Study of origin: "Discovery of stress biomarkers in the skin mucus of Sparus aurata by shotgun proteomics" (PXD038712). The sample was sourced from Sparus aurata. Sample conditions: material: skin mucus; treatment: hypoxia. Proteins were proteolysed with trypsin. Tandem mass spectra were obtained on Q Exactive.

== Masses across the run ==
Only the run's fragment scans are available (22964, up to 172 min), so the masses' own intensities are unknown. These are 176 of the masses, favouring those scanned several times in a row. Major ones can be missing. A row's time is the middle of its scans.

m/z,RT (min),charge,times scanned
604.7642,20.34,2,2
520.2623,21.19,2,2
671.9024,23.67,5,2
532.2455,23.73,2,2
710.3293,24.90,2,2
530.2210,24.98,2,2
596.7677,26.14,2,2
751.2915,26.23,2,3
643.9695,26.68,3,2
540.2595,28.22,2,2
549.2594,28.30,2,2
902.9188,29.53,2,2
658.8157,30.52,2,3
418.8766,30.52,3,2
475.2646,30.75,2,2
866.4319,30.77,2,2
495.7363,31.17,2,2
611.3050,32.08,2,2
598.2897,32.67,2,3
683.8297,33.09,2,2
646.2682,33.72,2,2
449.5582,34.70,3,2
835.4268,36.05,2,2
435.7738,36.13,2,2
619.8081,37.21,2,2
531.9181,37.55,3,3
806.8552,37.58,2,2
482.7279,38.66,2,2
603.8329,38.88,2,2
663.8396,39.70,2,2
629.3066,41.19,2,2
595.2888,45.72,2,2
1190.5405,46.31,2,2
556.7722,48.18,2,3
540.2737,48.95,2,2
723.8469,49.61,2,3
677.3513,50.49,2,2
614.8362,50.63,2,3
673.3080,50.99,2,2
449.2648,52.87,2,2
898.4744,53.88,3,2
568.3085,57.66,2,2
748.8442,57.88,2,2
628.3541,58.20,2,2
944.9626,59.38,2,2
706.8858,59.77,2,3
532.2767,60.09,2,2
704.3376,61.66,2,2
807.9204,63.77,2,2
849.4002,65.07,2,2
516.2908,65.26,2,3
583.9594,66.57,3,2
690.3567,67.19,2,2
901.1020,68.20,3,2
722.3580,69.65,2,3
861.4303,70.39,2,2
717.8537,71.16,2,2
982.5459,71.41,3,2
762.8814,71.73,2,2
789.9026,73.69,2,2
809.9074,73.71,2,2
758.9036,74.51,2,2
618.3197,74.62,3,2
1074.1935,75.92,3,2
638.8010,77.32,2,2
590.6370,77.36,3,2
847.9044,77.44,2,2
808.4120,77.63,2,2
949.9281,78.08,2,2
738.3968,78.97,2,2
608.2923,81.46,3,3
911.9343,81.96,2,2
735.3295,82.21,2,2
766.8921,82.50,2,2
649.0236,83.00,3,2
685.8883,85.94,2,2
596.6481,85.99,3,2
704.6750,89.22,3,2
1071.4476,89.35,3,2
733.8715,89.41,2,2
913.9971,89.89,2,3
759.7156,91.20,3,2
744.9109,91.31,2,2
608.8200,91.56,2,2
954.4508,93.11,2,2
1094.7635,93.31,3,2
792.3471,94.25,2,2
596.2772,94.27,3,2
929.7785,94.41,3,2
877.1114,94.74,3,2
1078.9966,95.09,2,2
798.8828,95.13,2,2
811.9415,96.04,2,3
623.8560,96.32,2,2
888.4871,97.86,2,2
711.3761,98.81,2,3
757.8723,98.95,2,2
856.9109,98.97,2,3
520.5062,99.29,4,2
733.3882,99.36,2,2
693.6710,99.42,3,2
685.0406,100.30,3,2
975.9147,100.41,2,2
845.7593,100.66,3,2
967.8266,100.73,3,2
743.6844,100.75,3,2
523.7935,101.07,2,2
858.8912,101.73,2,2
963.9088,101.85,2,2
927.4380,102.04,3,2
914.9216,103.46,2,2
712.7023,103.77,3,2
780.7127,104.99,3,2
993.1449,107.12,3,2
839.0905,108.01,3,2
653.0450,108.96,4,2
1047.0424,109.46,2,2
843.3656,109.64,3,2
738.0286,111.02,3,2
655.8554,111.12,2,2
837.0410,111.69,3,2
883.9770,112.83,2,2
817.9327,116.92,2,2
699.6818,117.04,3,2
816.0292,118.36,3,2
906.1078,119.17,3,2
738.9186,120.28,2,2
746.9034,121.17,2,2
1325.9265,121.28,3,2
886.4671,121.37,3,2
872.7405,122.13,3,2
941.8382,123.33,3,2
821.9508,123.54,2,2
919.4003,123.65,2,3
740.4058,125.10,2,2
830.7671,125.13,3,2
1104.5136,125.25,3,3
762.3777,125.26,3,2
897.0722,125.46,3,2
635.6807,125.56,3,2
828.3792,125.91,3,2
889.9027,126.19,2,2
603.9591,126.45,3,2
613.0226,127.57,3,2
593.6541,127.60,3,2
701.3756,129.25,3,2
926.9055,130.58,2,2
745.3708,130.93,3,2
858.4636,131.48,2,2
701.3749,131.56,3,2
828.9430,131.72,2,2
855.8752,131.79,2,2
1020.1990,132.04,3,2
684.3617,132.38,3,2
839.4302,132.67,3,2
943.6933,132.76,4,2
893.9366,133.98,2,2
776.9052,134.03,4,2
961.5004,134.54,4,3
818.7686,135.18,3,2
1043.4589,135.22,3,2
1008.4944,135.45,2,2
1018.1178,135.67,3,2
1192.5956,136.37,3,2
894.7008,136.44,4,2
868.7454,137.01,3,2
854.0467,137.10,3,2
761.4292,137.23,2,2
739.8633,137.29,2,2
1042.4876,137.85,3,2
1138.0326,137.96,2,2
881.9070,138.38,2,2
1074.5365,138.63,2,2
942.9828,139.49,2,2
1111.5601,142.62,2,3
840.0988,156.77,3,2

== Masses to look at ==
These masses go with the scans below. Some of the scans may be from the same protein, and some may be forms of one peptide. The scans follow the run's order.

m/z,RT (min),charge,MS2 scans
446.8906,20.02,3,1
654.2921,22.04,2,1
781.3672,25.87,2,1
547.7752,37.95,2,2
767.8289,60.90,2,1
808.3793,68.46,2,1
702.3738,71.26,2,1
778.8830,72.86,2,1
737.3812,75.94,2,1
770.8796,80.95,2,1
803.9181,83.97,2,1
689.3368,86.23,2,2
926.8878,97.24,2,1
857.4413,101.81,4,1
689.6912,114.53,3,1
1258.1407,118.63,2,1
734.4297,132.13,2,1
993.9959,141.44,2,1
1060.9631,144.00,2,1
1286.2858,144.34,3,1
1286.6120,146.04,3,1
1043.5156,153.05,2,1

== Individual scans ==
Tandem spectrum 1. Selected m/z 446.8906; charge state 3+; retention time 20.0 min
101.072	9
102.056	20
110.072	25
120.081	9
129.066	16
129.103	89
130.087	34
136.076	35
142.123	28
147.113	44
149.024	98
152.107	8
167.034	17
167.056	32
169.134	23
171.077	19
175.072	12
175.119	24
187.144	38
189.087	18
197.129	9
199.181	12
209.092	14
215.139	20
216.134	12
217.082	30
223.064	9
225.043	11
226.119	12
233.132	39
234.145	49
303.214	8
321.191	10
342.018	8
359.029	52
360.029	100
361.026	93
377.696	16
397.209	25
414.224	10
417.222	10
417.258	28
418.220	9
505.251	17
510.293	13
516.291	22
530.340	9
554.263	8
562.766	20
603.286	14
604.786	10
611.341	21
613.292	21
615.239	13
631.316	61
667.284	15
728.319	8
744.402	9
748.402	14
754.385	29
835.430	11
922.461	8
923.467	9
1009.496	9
Fragment annotation: y1-18 129.103; y2 234.145; y1 147.113; a2 187.144; imm. Y 136.076; y1-17 130.087; imm. H 110.072; y3 397.209; y5 611.341; y11^2 613.292; y10^2 562.766; b2 215.139; y9^2 505.251; y6 748.402; y4 510.293; y2-18 216.134; y7 835.430; y7^2 418.220; y9 1009.496; b2-18 197.129; y8 13C 923.467; y8 922.461; b7 728.319
Candidate peptides:
1. ITDSSSHTLYSK | 99%
From: Transmembrane p24 trafficking protein 10 (TMED10, A0A671V0H8)

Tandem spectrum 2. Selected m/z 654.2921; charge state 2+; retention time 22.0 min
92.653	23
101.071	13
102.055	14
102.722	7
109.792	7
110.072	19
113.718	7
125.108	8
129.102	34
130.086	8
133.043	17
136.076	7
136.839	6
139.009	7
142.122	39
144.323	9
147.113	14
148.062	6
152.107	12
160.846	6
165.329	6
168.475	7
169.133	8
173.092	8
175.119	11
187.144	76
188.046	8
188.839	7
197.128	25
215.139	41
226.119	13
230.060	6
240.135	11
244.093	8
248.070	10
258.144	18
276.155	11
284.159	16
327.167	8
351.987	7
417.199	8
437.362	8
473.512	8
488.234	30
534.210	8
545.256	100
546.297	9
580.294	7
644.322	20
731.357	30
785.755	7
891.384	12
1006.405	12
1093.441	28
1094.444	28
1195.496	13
Fragment annotation: y5 545.256; a2 187.144; b2 215.139; y1-18 129.102; y4 488.234; y7 731.357; y10 13C 1094.444; y10 1093.441; b2-18 197.128; y6 644.322; y2-18 258.144; imm. C(cam) 133.043; b3-18 284.159; imm. E 102.055; y1 147.113; y9 1006.405; y8 891.384; y2 276.155; int. C(+57.02)S 248.070; y1-17 130.086; b4 417.199; int. C(+57.02)S-18 230.060
Candidate peptides:
1. LTSDC(+57.02)SVGPDEK | 99%
From: a variant or close relative of Zgc:136872 (LOC115565930, A0A671WTC6)

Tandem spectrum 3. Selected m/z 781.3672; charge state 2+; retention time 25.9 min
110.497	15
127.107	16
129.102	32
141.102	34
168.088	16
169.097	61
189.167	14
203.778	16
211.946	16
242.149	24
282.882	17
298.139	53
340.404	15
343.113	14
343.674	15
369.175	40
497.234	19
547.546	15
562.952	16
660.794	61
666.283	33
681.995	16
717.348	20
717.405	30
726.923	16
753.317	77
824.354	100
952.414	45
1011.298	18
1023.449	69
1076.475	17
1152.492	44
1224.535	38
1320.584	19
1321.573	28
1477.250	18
Fragment annotation: y9 824.354; y8 753.317; y11 1023.449; int. PA 169.097; y14^2 660.794; int. PAE 298.139; y10 952.414; y12 1152.492; int. PAEA 369.175; int. PA-28 141.102; y7 666.283; y1-18 129.102; b3 242.149; int. PAEAQ 497.234; y14 1320.584
Candidate peptides:
1. AGLPAEAQASSGC(+57.02)SGAK | 99%
From: ATP-citrate synthase (ACLY, A0A671Y113)

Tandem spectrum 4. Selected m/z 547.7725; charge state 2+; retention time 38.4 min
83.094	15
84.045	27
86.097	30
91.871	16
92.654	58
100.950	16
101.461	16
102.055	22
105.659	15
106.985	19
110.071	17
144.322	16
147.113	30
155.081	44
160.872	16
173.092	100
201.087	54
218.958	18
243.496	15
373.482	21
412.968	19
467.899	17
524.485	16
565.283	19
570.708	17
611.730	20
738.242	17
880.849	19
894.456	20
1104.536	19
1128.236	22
Fragment annotation: nothing assigned
Candidate peptides: unknown

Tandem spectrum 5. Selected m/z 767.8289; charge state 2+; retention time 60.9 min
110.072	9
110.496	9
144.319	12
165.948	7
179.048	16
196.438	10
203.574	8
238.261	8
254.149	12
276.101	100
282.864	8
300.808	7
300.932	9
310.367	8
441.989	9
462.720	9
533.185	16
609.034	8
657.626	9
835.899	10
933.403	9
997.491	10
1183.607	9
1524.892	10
Fragment annotation: y2 276.101; y4 533.185; y1 179.048; b3-18 254.149
Candidate peptides:
1. GLTVEQDASTPC(+57.02)PC(+57.02) | 60%
From: Thimet oligopeptidase (THOP1, A0A671VJU2), if the peptide is right

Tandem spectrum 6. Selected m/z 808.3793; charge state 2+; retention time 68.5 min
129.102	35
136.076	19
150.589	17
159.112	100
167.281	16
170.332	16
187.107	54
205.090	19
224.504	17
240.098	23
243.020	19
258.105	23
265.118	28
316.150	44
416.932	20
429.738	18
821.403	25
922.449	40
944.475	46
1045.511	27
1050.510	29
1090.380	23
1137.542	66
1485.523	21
Fragment annotation: a2 159.112; y10 1137.542; b2 187.107; b3 316.150; y8 922.449; y1-18 129.102; y9 1050.510; y7 821.403; imm. Y 136.076
Candidate peptides:
1. SVEYSQTTMEEALK | 90%
From: a variant or close relative of von Willebrand factor A domain-containing protein 5A-like (LOC115566878, A0A671W736)

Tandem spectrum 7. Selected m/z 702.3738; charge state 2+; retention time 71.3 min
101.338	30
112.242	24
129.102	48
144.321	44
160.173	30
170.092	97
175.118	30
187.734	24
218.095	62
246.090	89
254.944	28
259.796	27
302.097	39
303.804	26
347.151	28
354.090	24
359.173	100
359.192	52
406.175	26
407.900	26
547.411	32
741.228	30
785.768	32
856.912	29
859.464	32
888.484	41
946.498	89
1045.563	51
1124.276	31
Fragment annotation: b3 359.173; b2 246.090; y8 946.498; a2 218.095; y3 359.192; b9 1045.563; y1-18 129.102; y7 859.464
Candidate peptides:
1. NMLVSLMQKPDK | 90%
From: Zgc:136872 (LOC115565930, A0A671WTC6)

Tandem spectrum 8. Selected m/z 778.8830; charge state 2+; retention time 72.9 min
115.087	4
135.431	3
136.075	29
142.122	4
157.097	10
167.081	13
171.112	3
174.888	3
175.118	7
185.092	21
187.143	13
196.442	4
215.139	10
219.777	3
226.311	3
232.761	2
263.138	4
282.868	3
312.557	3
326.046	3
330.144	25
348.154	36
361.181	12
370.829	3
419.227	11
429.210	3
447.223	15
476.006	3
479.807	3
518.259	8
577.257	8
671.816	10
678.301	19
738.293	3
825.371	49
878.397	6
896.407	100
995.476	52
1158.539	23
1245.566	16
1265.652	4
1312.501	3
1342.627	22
Fragment annotation: y8 896.407; y9 995.476; y7 825.371; int. PSY 348.154; imm. Y 136.075; int. PSY-18 330.144; y10 1158.539; y12 1342.627; int. PS 185.092; y6 678.301; y11 1245.566; int. PSYV 447.223; int. PS-18 167.081; a2 187.143; y3 361.181; int. VAFT 419.227; int. PS-28 157.097; b2 215.139; y12^2 671.816; int. PSYVA 518.259; y5 577.257; y1 175.118; y8-18 878.397; int. YV 263.138; int. VA 171.112
Candidate peptides:
1. ITPSYVAFTSEGER | 99%
From: Endoplasmic reticulum chaperone BIP (HSPA5, A0A671V0X6)

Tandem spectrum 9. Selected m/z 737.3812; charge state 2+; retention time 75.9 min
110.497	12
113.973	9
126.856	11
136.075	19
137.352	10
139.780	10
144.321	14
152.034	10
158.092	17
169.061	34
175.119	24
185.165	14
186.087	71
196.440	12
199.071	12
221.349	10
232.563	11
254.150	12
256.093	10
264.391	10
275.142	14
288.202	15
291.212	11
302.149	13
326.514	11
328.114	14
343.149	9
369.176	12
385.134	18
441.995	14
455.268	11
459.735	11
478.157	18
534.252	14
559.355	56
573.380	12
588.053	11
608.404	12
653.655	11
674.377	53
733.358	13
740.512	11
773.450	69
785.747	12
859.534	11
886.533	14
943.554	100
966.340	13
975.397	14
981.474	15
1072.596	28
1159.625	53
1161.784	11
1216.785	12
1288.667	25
Fragment annotation: y9 943.554; b2 186.087; y7 773.450; y5 559.355; y6 674.377; y11 1159.625; b2-17 169.061; y10 1072.596; y12 1288.667; y1 175.119; b4-17 385.134; a2 158.092; y2 288.202; y8 886.533
Candidate peptides:
1. GQESEGLVDASIIR | 99%
From: Major vault protein (MVP, A0A671WGR6)

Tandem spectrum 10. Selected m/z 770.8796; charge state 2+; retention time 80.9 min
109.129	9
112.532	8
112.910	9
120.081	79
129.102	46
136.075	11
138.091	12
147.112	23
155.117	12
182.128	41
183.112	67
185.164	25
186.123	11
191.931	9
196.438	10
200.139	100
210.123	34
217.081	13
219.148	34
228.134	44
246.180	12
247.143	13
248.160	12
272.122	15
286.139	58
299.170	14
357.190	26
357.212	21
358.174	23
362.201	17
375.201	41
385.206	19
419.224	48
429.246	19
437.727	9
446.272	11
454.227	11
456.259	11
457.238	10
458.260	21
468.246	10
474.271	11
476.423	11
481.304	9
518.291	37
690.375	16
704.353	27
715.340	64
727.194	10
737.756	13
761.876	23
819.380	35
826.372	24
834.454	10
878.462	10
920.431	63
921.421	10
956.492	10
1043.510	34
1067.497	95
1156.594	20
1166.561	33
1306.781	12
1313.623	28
Fragment annotation: a2 200.139; y10 1067.497; imm. F 120.081; y9 920.431; int. GEV 286.139; y4 419.224; y1-18 129.102; b2 228.134; b3 375.201; y5 518.291; y8 819.380; b2-18 210.123; int. VF-28 219.148; y11 1166.561; y12 1313.623; y7 704.353; b3-18 357.190; y1 147.112; b3-17 358.174; precursor-18^2 761.876; y3 362.201; int. VF 247.143; int. TD 217.081; y2 248.160; b4-18 456.259; a4 446.272; b4 474.271; b4-17 457.238
Candidate peptides:
1. QVFVFTDGEVGNTK | 90%
From: a variant or close relative of von Willebrand factor A domain-containing protein 5A-like (LOC115566878, A0A671W736)

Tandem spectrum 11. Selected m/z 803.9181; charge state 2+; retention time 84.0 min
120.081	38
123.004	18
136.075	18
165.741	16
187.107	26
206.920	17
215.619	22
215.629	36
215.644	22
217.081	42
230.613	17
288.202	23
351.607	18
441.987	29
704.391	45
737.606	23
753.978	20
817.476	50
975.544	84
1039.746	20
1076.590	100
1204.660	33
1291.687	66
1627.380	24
Fragment annotation: y10 1076.590; y9 975.544; y12 1291.687; y7 817.476; y6 704.391; b2 217.081; y11 1204.660; int. VS 187.107; y2 288.202
Candidate peptides:
1. TDVSQTGTLSLSELR | 99%
From: Zgc:136872 (LOC115565930, A0A671WTC6)

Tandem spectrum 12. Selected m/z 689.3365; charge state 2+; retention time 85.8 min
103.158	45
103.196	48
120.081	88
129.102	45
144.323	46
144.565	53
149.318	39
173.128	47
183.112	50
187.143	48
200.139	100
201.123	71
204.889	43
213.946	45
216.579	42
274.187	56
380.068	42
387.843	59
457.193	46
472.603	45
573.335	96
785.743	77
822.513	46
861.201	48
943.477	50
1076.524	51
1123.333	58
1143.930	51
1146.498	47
Fragment annotation: nothing assigned
Candidate peptides: unassigned

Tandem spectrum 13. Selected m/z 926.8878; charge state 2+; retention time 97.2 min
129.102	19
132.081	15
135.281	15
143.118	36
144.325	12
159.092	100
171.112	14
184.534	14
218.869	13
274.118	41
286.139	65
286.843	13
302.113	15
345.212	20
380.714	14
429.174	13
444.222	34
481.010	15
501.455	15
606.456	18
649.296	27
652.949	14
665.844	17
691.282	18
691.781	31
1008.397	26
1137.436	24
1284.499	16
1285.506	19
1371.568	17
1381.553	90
Fragment annotation: imm. W 159.092; y12 1381.553; b3 286.139; int. DW-28 274.118; a2 143.118; y12^2 13C 691.781; y6 649.296; y9 1008.397; y10 1137.436; y3 345.212; y1-18 129.102; y11 13C 1285.506; y12^2 691.282; y11 1284.499; int. DW 302.113; b2 171.112
Candidate peptides:
1. AVDWPFEEDDSGC(+57.02)PTK | 99%
From: Multifunctional protein CAD (CAD, A0A671UE71)

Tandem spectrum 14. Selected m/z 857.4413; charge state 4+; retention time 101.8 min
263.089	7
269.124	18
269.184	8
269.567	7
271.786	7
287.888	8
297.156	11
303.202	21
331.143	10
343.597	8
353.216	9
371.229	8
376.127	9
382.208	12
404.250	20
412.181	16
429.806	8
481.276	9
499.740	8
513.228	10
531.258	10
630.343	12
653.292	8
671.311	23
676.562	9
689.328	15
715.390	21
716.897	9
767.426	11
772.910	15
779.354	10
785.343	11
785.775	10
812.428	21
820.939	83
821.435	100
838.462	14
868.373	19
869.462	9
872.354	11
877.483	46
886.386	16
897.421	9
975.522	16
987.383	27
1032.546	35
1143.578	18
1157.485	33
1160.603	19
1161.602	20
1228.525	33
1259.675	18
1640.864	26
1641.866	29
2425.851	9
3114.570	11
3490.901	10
Fragment annotation: y8-17 821.435; y16^2 820.939; y17^2 877.483; y10 1032.546; y16 13C 1641.866; y16 1640.864; b7-18 671.311; y14^2 715.390; y3 303.202; y16-17^2 812.428; y11 13C 1161.602; y4 404.250; y11 1160.603; y11-17 1143.578; int. PNG 269.124; y12 1259.675; y9 975.522; int. PQGE 412.181; b7 689.328; y8 838.462; y12^2 630.343; int. LPNG 382.208; y7 767.426; int. PQGET 513.228; int. IGC(+57.02) 331.143; b5 531.258; b9-17 897.421; int. GC(+57.02)GT 376.127; int. PNGLV 481.276; b4-18 353.216; b4 371.229
Candidate peptides:
1. SLIGC(+57.02)GTPQGETSANTVLPNGLVQGHAYTVTGVK | 90%
From: Zgc:136872 (LOC115565930, A0A671WTC6)

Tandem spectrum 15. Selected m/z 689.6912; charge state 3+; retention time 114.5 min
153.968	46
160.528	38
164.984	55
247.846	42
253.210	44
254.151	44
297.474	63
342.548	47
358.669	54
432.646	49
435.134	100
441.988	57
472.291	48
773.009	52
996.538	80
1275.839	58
Fragment annotation: b3 435.134; y10 996.538; int. PVG 254.151
Candidate peptides:
1. (-17.03)-QYC(+57.02)VILDPVGPDGKPQLGK | 60%
From: Major vault protein (MVP, A0A671WGR6), if the peptide is right

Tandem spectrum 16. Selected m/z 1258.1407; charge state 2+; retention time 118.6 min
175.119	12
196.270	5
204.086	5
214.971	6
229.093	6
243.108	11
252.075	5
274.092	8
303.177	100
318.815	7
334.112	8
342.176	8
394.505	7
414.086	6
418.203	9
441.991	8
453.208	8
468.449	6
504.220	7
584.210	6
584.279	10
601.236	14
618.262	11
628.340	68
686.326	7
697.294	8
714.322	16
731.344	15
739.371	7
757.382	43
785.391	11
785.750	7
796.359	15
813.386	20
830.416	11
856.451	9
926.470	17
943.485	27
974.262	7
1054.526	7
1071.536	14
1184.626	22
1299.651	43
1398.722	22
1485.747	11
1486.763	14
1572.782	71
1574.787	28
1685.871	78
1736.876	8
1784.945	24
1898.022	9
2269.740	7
Fragment annotation: y2 303.177; y15 1685.871; b14 1572.782; y5 628.340; y11 1299.651; y6 757.382; y16 1784.945; y10 1184.626; y12 1398.722; b7-17 813.386; b8-17 926.470; b6-17 714.322; b6 731.344; b5-17 601.236; y9 1071.536; y1 175.119; b7 830.416; int. NQ 243.108; y13 1485.747; b5 618.262; y3 418.203; y7 856.451; y17 1898.022; int. NNL 342.176; b4 504.220; y6-18 739.371; y9-17 1054.526; int. NN 229.093
Candidate peptides:
1. FNQNNLVISSVDIQSVEPIDQR | 99%
From: Major vault protein (MVP, A0A671WGR6)

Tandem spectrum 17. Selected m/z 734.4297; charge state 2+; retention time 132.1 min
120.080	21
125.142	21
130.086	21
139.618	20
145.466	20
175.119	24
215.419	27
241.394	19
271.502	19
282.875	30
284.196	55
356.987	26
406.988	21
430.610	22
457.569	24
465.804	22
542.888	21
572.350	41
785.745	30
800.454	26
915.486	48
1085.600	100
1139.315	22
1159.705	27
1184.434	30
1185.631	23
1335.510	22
Fragment annotation: y10 1085.600; b3 284.196; y8 915.486; y5 572.350; y7 800.454; y1 175.119
Candidate peptides:
1. LGLVGIDLDLQGVR | 90%
From: ATP-citrate synthase (ACLY, A0A671Y113)

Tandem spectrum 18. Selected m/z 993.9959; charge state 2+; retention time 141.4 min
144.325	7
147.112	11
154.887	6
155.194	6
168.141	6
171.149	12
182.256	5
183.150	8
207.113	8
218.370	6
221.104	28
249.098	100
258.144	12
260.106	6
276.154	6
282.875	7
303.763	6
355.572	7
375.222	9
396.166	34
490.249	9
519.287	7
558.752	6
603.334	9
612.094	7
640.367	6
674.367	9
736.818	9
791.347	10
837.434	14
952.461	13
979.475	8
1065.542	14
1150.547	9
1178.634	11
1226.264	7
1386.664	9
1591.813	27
Fragment annotation: b2 249.098; b3 396.166; a2 221.104; y14 1591.813; y7 837.434; y9 1065.542; y8 952.461; y2-18 258.144; y1 147.112; y10 1178.634; b7-18 791.347; b10 1150.547; y5 603.334; y3 375.222; y6 674.367; y4 490.249; int. PSTQLL 640.367; y2 276.154
Candidate peptides:
1. (-17.03)-QHFPSTQLLDYALDVEK | 99%
From: a variant or close relative of ATP-citrate synthase (ACLY, A0A671Y113)

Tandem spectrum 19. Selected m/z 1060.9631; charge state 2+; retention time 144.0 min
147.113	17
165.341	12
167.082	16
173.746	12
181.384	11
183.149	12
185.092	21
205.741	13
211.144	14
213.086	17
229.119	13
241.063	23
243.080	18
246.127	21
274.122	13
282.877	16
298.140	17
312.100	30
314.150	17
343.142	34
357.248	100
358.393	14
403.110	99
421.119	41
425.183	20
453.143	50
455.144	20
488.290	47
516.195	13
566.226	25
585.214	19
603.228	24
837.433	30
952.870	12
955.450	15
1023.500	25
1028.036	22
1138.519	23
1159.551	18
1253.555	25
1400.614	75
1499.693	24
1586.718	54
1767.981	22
Fragment annotation: y3 357.248; b3-18 403.110; y11 1400.614; y13 1586.718; y4 488.290; b3 421.119; y6 837.433; y10 1253.555; y8 1023.500; y12 1499.693; b5-18 603.228; y9 1138.519; int. C(+57.02)L-28 246.127; b2-18 243.080; y1 147.113; int. PL 211.144; b4-18 516.195; int. C(+57.02)L 274.122; int. PL-28 183.149
Candidate peptides:
1. EMC(+57.02)LSVFDDGEYWMPLK via the M+1 peak | 99%
From: Zgc:136872 (LOC115565930, A0A671WTC6)

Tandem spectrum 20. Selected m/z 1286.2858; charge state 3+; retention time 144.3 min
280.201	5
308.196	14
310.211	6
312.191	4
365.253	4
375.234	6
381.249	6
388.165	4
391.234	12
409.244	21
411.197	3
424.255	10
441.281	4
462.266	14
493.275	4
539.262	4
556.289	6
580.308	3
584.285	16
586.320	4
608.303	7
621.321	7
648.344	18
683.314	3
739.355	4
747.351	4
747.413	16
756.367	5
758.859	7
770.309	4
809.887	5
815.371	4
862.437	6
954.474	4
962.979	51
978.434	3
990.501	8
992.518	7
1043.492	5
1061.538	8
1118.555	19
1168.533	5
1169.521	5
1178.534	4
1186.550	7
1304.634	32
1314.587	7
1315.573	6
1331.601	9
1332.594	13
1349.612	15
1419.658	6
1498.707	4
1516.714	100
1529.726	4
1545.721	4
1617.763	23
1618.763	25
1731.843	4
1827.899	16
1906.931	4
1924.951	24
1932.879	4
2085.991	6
Fragment annotation: y13 1516.714; y17^2 962.979; y11 1304.634; y14 13C 1618.763; y17 1924.951; y14 1617.763; int. PPLT 409.244; y10 1118.555; y5 648.344; y16 1827.899; y6 747.413; int. PVINC(+57.02) 584.285; b14 1349.612; int. PPL 308.196; y4 462.266; b14-17 1332.594; int. PVIN 424.255; b14-18 1331.601; y8 990.501; y9 1061.538; int. PPLTPD 621.321; y13^2 758.859; b13 1186.550; b7-17 608.303; int. PVI 310.211; y3 375.234; y7 862.437; y12 1419.658; b13-18 1168.533; b13-17 1169.521; b8 756.367; y13-18 1498.707; y17-17^2 954.474; b19 1932.879; int. PLT 312.191; b16 1545.721; y17-18 1906.931; int. INC(+57.02) 388.165; b5-18 411.197
Candidate peptides:
1. SNGLGPVMSGNTAYPVINC(+57.02)PPLTPDWGAQDVWSSLR | 99%
From: PurE domain-containing protein (PAICS, A0A671TYT7)

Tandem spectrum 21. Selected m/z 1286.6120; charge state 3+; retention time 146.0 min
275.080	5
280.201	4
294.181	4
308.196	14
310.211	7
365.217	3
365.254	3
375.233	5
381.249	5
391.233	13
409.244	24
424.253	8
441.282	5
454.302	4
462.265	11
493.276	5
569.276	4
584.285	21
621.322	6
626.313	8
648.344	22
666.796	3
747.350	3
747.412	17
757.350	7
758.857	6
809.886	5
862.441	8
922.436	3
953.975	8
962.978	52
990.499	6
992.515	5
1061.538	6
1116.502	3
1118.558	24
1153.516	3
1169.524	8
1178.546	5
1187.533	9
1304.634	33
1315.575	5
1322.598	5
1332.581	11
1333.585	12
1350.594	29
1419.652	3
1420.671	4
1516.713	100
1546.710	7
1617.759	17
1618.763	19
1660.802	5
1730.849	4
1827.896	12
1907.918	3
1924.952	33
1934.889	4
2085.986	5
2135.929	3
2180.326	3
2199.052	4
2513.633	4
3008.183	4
Relative to scan 20, this peptide measures about 0.98 Da heavier. Shared peaks include scan 20's y11, y12, y13, y13^2, y14, y16, y17 and y17^2. Shifted by that mass: scan 20's b8 to 757.350, b13 to 1187.533, b14 to 1350.594, b16 to 1546.710.
Fragment annotation: y13 1516.713; y17^2 962.978; y11 1304.634; y17 1924.952; b14 1350.594; int. PPLT 409.244; y10 1118.558; y5 648.344; int. PVINC(+57.02) 584.285; y14 13C 1618.763; y14 1617.759; y6 747.412; int. PPL 308.196; y16 1827.896; b14-18 13C 1333.585; b14-18 1332.581; y4 462.265; b13 1187.533; b13-18 1169.524; y7 862.441; b7 626.313; int. PVIN 424.253; y17-18^2 953.975; int. PVI 310.211; b16 1546.710; b8 757.350; y8 990.499; int. PPLTPD 621.322; y13^2 758.857; y9 1061.538; y3 375.233; int. NC(+57.02) 275.080; a14 1322.598; y15 1730.849; y17-17 1907.918; b12 1116.502; y12 1419.652
Candidate peptides:
1. SN(+0.98)GLGPVMSGNTAYPVINC(+57.02)PPLTPDWGAQDVWSSLR | 90%
From: PurE domain-containing protein (PAICS, A0A671TYT7)

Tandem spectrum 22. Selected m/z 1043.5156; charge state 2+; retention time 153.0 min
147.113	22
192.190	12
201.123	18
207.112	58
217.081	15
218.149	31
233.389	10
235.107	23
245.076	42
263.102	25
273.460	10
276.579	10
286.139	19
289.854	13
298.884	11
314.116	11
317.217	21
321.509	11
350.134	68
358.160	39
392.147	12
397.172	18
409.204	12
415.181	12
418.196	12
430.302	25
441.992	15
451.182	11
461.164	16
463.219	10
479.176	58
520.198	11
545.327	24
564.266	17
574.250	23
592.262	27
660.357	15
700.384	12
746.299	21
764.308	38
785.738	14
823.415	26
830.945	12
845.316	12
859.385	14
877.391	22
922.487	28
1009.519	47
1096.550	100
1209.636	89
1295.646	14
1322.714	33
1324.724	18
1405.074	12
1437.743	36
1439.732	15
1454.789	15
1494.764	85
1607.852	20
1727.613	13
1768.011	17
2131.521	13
Fragment annotation: y10 1096.550; y11 1209.636; y14 1494.764; b3 350.134; b4 479.176; a2 207.112; y9 1009.519; int. DE 245.076; int. DEL 358.160; b7 764.308; y13 1437.743; y12 1322.714; y2 218.149; y8 922.487; b5 592.262; y7 823.415; y4 430.302; int. FD 263.102; y5 545.327; b2 235.107; b5-18 574.250; b8 877.391; y1 147.113; y3 317.217; b7-18 746.299; y15 1607.852; int. LGD 286.139; y2-17 201.123; a5 564.266; b4-18 461.164; int. DE-28 217.081; y6 660.357; b8-18 859.385; int. FDE 392.147; int. DELG 415.181; a4 451.182
Candidate peptides:
1. SFDELGDIISSVYDDLVAK | 99%
From: a variant or close relative of ATP-citrate synthase (ACLY, A0A671Y113)

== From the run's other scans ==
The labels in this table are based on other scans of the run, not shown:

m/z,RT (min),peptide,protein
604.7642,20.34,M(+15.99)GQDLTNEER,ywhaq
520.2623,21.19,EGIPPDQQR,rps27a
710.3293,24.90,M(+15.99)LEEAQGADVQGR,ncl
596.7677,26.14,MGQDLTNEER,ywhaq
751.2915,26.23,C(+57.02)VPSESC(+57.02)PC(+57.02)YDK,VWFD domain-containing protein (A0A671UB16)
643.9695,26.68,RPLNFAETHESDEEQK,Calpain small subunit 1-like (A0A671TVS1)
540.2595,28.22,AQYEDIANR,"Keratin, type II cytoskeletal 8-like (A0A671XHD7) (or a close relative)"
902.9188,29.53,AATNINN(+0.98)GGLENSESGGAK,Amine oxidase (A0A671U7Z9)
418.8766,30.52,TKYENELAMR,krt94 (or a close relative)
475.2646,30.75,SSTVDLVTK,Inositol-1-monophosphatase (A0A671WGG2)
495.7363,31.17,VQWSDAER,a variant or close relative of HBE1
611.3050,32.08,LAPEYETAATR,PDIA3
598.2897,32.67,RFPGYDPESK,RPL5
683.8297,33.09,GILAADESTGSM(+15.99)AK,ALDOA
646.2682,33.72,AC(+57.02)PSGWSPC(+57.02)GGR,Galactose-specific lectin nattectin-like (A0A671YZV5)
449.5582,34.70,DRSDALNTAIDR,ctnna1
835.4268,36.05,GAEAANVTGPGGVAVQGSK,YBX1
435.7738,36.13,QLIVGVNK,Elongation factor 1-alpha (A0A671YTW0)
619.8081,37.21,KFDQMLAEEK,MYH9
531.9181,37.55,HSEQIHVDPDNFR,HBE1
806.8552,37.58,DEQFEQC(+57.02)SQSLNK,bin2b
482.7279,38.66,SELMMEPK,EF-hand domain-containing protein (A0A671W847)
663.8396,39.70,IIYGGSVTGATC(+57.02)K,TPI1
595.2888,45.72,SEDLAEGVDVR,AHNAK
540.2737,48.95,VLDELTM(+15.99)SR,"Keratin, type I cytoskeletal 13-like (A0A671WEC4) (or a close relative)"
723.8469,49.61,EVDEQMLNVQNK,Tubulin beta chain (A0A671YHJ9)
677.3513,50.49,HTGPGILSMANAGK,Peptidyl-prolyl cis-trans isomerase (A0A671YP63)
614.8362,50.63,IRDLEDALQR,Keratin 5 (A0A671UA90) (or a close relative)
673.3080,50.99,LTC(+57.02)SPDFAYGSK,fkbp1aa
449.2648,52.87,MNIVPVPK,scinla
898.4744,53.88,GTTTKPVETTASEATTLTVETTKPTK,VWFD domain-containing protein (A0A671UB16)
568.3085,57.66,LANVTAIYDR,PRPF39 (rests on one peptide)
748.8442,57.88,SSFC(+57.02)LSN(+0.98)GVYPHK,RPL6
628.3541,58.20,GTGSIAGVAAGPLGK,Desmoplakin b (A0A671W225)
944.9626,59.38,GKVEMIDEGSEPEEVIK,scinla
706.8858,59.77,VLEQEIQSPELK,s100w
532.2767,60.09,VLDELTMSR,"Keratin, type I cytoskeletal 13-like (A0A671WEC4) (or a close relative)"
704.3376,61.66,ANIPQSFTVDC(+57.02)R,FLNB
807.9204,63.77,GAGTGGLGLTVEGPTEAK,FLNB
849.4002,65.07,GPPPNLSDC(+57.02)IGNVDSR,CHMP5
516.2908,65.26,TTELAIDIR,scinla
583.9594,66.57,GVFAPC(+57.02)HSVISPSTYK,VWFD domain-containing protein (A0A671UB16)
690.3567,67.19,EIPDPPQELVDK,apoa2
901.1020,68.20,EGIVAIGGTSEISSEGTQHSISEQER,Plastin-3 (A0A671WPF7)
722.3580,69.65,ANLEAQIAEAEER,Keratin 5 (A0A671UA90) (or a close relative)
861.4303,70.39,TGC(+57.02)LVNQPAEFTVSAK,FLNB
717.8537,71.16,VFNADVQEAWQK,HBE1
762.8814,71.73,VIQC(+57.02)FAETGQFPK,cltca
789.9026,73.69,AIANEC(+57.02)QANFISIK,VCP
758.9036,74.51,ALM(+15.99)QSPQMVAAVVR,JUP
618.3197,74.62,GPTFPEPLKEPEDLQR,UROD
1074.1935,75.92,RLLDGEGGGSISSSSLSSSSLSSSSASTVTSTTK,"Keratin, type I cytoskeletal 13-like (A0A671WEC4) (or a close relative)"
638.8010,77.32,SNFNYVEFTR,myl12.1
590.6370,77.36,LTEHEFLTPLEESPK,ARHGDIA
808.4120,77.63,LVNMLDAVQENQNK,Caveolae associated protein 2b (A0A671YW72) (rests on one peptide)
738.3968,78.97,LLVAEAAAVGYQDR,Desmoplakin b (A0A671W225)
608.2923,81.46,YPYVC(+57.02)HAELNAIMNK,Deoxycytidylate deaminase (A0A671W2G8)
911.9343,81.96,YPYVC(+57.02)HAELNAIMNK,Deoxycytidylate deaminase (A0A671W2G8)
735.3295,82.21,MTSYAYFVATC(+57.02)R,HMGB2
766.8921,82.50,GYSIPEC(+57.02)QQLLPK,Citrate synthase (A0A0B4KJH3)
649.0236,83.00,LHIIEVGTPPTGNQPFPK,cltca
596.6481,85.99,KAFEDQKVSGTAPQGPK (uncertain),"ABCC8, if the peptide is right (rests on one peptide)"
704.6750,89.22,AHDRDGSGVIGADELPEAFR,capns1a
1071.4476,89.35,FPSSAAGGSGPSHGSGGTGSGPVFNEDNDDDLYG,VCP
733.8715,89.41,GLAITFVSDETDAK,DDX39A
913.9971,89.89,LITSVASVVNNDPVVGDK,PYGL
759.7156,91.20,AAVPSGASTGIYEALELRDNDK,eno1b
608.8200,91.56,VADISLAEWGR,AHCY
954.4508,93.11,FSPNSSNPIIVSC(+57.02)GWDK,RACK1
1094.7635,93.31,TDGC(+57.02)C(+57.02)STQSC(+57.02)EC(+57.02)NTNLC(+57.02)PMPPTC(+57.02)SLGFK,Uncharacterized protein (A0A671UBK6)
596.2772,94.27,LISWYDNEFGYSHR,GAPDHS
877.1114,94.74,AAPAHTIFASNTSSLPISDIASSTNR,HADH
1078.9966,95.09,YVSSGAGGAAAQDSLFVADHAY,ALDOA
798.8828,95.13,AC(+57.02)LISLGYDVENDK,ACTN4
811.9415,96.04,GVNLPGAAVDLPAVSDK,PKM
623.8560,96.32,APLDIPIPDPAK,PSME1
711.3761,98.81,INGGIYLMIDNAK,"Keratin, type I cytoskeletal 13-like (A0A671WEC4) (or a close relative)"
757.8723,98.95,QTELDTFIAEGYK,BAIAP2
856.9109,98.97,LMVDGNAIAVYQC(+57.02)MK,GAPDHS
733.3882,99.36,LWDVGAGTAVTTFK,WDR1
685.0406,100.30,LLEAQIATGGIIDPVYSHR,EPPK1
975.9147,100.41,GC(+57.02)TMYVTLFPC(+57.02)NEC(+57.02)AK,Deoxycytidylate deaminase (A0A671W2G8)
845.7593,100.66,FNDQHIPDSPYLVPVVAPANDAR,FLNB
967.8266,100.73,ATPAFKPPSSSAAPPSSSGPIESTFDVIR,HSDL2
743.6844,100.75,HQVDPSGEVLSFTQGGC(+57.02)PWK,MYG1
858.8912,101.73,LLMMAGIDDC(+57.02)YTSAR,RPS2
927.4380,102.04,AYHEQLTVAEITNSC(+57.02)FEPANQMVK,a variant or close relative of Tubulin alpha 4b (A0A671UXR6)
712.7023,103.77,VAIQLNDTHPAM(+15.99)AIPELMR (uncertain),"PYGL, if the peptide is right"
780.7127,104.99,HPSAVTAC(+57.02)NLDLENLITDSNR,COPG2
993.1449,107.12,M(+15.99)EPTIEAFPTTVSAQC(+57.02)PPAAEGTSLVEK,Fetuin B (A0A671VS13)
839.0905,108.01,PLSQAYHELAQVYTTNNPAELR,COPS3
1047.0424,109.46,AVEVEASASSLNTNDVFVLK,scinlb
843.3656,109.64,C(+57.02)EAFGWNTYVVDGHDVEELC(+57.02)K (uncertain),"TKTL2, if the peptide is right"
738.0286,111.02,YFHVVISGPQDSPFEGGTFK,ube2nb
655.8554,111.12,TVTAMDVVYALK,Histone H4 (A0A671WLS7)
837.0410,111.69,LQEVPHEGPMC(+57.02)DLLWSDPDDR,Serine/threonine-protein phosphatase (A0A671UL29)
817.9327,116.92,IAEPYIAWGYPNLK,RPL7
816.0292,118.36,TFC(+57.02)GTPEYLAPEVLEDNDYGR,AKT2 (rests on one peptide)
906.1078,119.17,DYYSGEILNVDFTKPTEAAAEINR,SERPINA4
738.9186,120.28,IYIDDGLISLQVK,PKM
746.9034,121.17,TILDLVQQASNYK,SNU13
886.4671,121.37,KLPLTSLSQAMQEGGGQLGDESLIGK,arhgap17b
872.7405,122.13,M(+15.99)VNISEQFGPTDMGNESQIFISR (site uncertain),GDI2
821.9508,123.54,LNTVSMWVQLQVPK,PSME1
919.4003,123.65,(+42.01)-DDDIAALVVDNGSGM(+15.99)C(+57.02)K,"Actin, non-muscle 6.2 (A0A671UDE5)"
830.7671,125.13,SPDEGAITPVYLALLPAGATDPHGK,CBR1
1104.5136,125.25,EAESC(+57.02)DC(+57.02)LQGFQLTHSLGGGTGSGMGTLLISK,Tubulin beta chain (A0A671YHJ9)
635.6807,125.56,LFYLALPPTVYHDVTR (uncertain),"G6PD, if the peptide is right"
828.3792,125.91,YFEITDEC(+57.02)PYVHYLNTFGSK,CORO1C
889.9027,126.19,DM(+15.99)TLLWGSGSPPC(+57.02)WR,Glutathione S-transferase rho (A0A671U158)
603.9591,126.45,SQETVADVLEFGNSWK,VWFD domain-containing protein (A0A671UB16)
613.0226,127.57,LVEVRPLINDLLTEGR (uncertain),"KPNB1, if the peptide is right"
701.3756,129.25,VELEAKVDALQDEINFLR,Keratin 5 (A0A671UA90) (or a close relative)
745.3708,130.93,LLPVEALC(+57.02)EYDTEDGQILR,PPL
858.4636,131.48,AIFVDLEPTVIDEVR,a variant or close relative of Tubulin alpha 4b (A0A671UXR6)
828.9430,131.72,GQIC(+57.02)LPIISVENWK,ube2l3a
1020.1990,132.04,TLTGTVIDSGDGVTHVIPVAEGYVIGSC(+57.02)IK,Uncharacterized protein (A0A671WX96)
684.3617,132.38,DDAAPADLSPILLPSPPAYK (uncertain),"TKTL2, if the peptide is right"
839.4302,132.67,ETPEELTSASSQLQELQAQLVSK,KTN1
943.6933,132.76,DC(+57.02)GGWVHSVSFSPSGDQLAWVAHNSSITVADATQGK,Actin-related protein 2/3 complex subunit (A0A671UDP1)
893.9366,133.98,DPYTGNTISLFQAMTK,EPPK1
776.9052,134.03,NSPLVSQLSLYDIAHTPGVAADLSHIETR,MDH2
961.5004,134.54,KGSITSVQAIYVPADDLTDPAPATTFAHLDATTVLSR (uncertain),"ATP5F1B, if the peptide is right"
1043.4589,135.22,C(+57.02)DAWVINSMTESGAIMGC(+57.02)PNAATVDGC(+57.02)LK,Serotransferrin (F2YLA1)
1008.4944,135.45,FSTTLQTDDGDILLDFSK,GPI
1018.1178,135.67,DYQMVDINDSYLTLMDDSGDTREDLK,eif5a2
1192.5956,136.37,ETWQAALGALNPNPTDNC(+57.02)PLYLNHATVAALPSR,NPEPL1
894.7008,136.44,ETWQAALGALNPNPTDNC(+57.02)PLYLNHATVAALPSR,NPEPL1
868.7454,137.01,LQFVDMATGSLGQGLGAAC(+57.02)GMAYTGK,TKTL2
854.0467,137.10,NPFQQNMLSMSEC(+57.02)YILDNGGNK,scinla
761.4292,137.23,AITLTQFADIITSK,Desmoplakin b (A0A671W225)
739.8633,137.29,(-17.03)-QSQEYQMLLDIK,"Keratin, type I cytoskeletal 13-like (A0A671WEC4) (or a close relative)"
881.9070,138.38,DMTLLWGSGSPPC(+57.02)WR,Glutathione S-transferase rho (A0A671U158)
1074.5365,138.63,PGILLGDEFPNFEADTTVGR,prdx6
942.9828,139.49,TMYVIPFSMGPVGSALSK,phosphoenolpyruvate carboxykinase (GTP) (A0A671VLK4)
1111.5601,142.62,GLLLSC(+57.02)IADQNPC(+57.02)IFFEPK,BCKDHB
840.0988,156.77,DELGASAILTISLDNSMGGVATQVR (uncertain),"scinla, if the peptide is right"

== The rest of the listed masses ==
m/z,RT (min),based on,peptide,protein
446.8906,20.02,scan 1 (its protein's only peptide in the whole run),ITDSSSHTLYSK,TMED10 (rests on one peptide)
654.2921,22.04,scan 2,LTSDC(+57.02)SVGPDEK,a variant or close relative of Zgc:136872 (A0A671WTC6)
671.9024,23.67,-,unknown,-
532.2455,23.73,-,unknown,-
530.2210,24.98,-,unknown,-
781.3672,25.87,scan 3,AGLPAEAQASSGC(+57.02)SGAK,ACLY
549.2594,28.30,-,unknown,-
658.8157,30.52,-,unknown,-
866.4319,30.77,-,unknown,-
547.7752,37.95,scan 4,unknown,-
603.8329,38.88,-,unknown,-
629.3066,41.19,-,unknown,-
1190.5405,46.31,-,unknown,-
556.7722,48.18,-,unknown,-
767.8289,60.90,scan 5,GLTVEQDASTPC(+57.02)PC(+57.02) (uncertain),"THOP1, if the peptide is right"
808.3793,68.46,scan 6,SVEYSQTTMEEALK,a variant or close relative of von Willebrand factor A domain-containing protein 5A-like (A0A671W736)
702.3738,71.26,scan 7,NMLVSLMQKPDK,Zgc:136872 (A0A671WTC6)
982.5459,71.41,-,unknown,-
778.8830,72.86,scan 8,ITPSYVAFTSEGER,HSPA5
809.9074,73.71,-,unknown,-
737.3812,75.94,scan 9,GQESEGLVDASIIR,MVP
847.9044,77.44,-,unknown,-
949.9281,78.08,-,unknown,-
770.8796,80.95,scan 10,QVFVFTDGEVGNTK,a variant or close relative of von Willebrand factor A domain-containing protein 5A-like (A0A671W736)
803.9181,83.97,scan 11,TDVSQTGTLSLSELR,Zgc:136872 (A0A671WTC6)
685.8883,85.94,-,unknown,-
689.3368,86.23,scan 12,unknown,-
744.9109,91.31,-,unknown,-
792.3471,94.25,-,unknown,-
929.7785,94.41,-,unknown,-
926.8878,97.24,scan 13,AVDWPFEEDDSGC(+57.02)PTK,CAD
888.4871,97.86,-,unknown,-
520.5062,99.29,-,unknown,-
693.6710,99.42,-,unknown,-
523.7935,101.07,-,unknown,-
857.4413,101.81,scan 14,SLIGC(+57.02)GTPQGETSANTVLPNGLVQGHAYTVTGVK,Zgc:136872 (A0A671WTC6)
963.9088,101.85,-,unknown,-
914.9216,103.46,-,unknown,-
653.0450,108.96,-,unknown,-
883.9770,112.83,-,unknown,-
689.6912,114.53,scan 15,(-17.03)-QYC(+57.02)VILDPVGPDGKPQLGK (uncertain),"MVP, if the peptide is right"
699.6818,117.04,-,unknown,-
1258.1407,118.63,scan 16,FNQNNLVISSVDIQSVEPIDQR,MVP
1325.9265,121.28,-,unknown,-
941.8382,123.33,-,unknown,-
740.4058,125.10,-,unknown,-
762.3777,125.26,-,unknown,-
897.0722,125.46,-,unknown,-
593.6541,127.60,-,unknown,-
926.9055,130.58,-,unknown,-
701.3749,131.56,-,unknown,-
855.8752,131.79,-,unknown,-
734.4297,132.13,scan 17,LGLVGIDLDLQGVR,ACLY
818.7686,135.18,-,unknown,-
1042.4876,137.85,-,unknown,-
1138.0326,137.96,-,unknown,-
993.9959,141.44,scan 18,(-17.03)-QHFPSTQLLDYALDVEK,a variant or close relative of ACLY
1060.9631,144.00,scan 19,EMC(+57.02)LSVFDDGEYWMPLK via the M+1 peak,Zgc:136872 (A0A671WTC6)
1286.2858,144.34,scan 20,SNGLGPVMSGNTAYPVINC(+57.02)PPLTPDWGAQDVWSSLR,PAICS
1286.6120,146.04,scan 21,SN(+0.98)GLGPVMSGNTAYPVINC(+57.02)PPLTPDWGAQDVWSSLR,PAICS
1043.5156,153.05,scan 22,SFDELGDIISSVYDDLVAK,a variant or close relative of ACLY

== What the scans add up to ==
- Scans 2, 7, 11, 14 and 19: 5 peptides of Zgc:136872 (LOC115565930, A0A671WTC6) or of its close relatives.
- Scans 3, 17, 18 and 22: 4 peptides of ATP-citrate synthase (ACLY, A0A671Y113) or of its close relatives.
- Scans 6 and 10: 2 peptides of von Willebrand factor A domain-containing protein 5A-like (LOC115566878, A0A671W736) or of its close relatives.
- Scans 9 and 16: 2 peptides of Major vault protein (MVP, A0A671WGR6). These scans cover residues 9-22 and 649-670 of its 882 residues. Scan 15 may belong here too.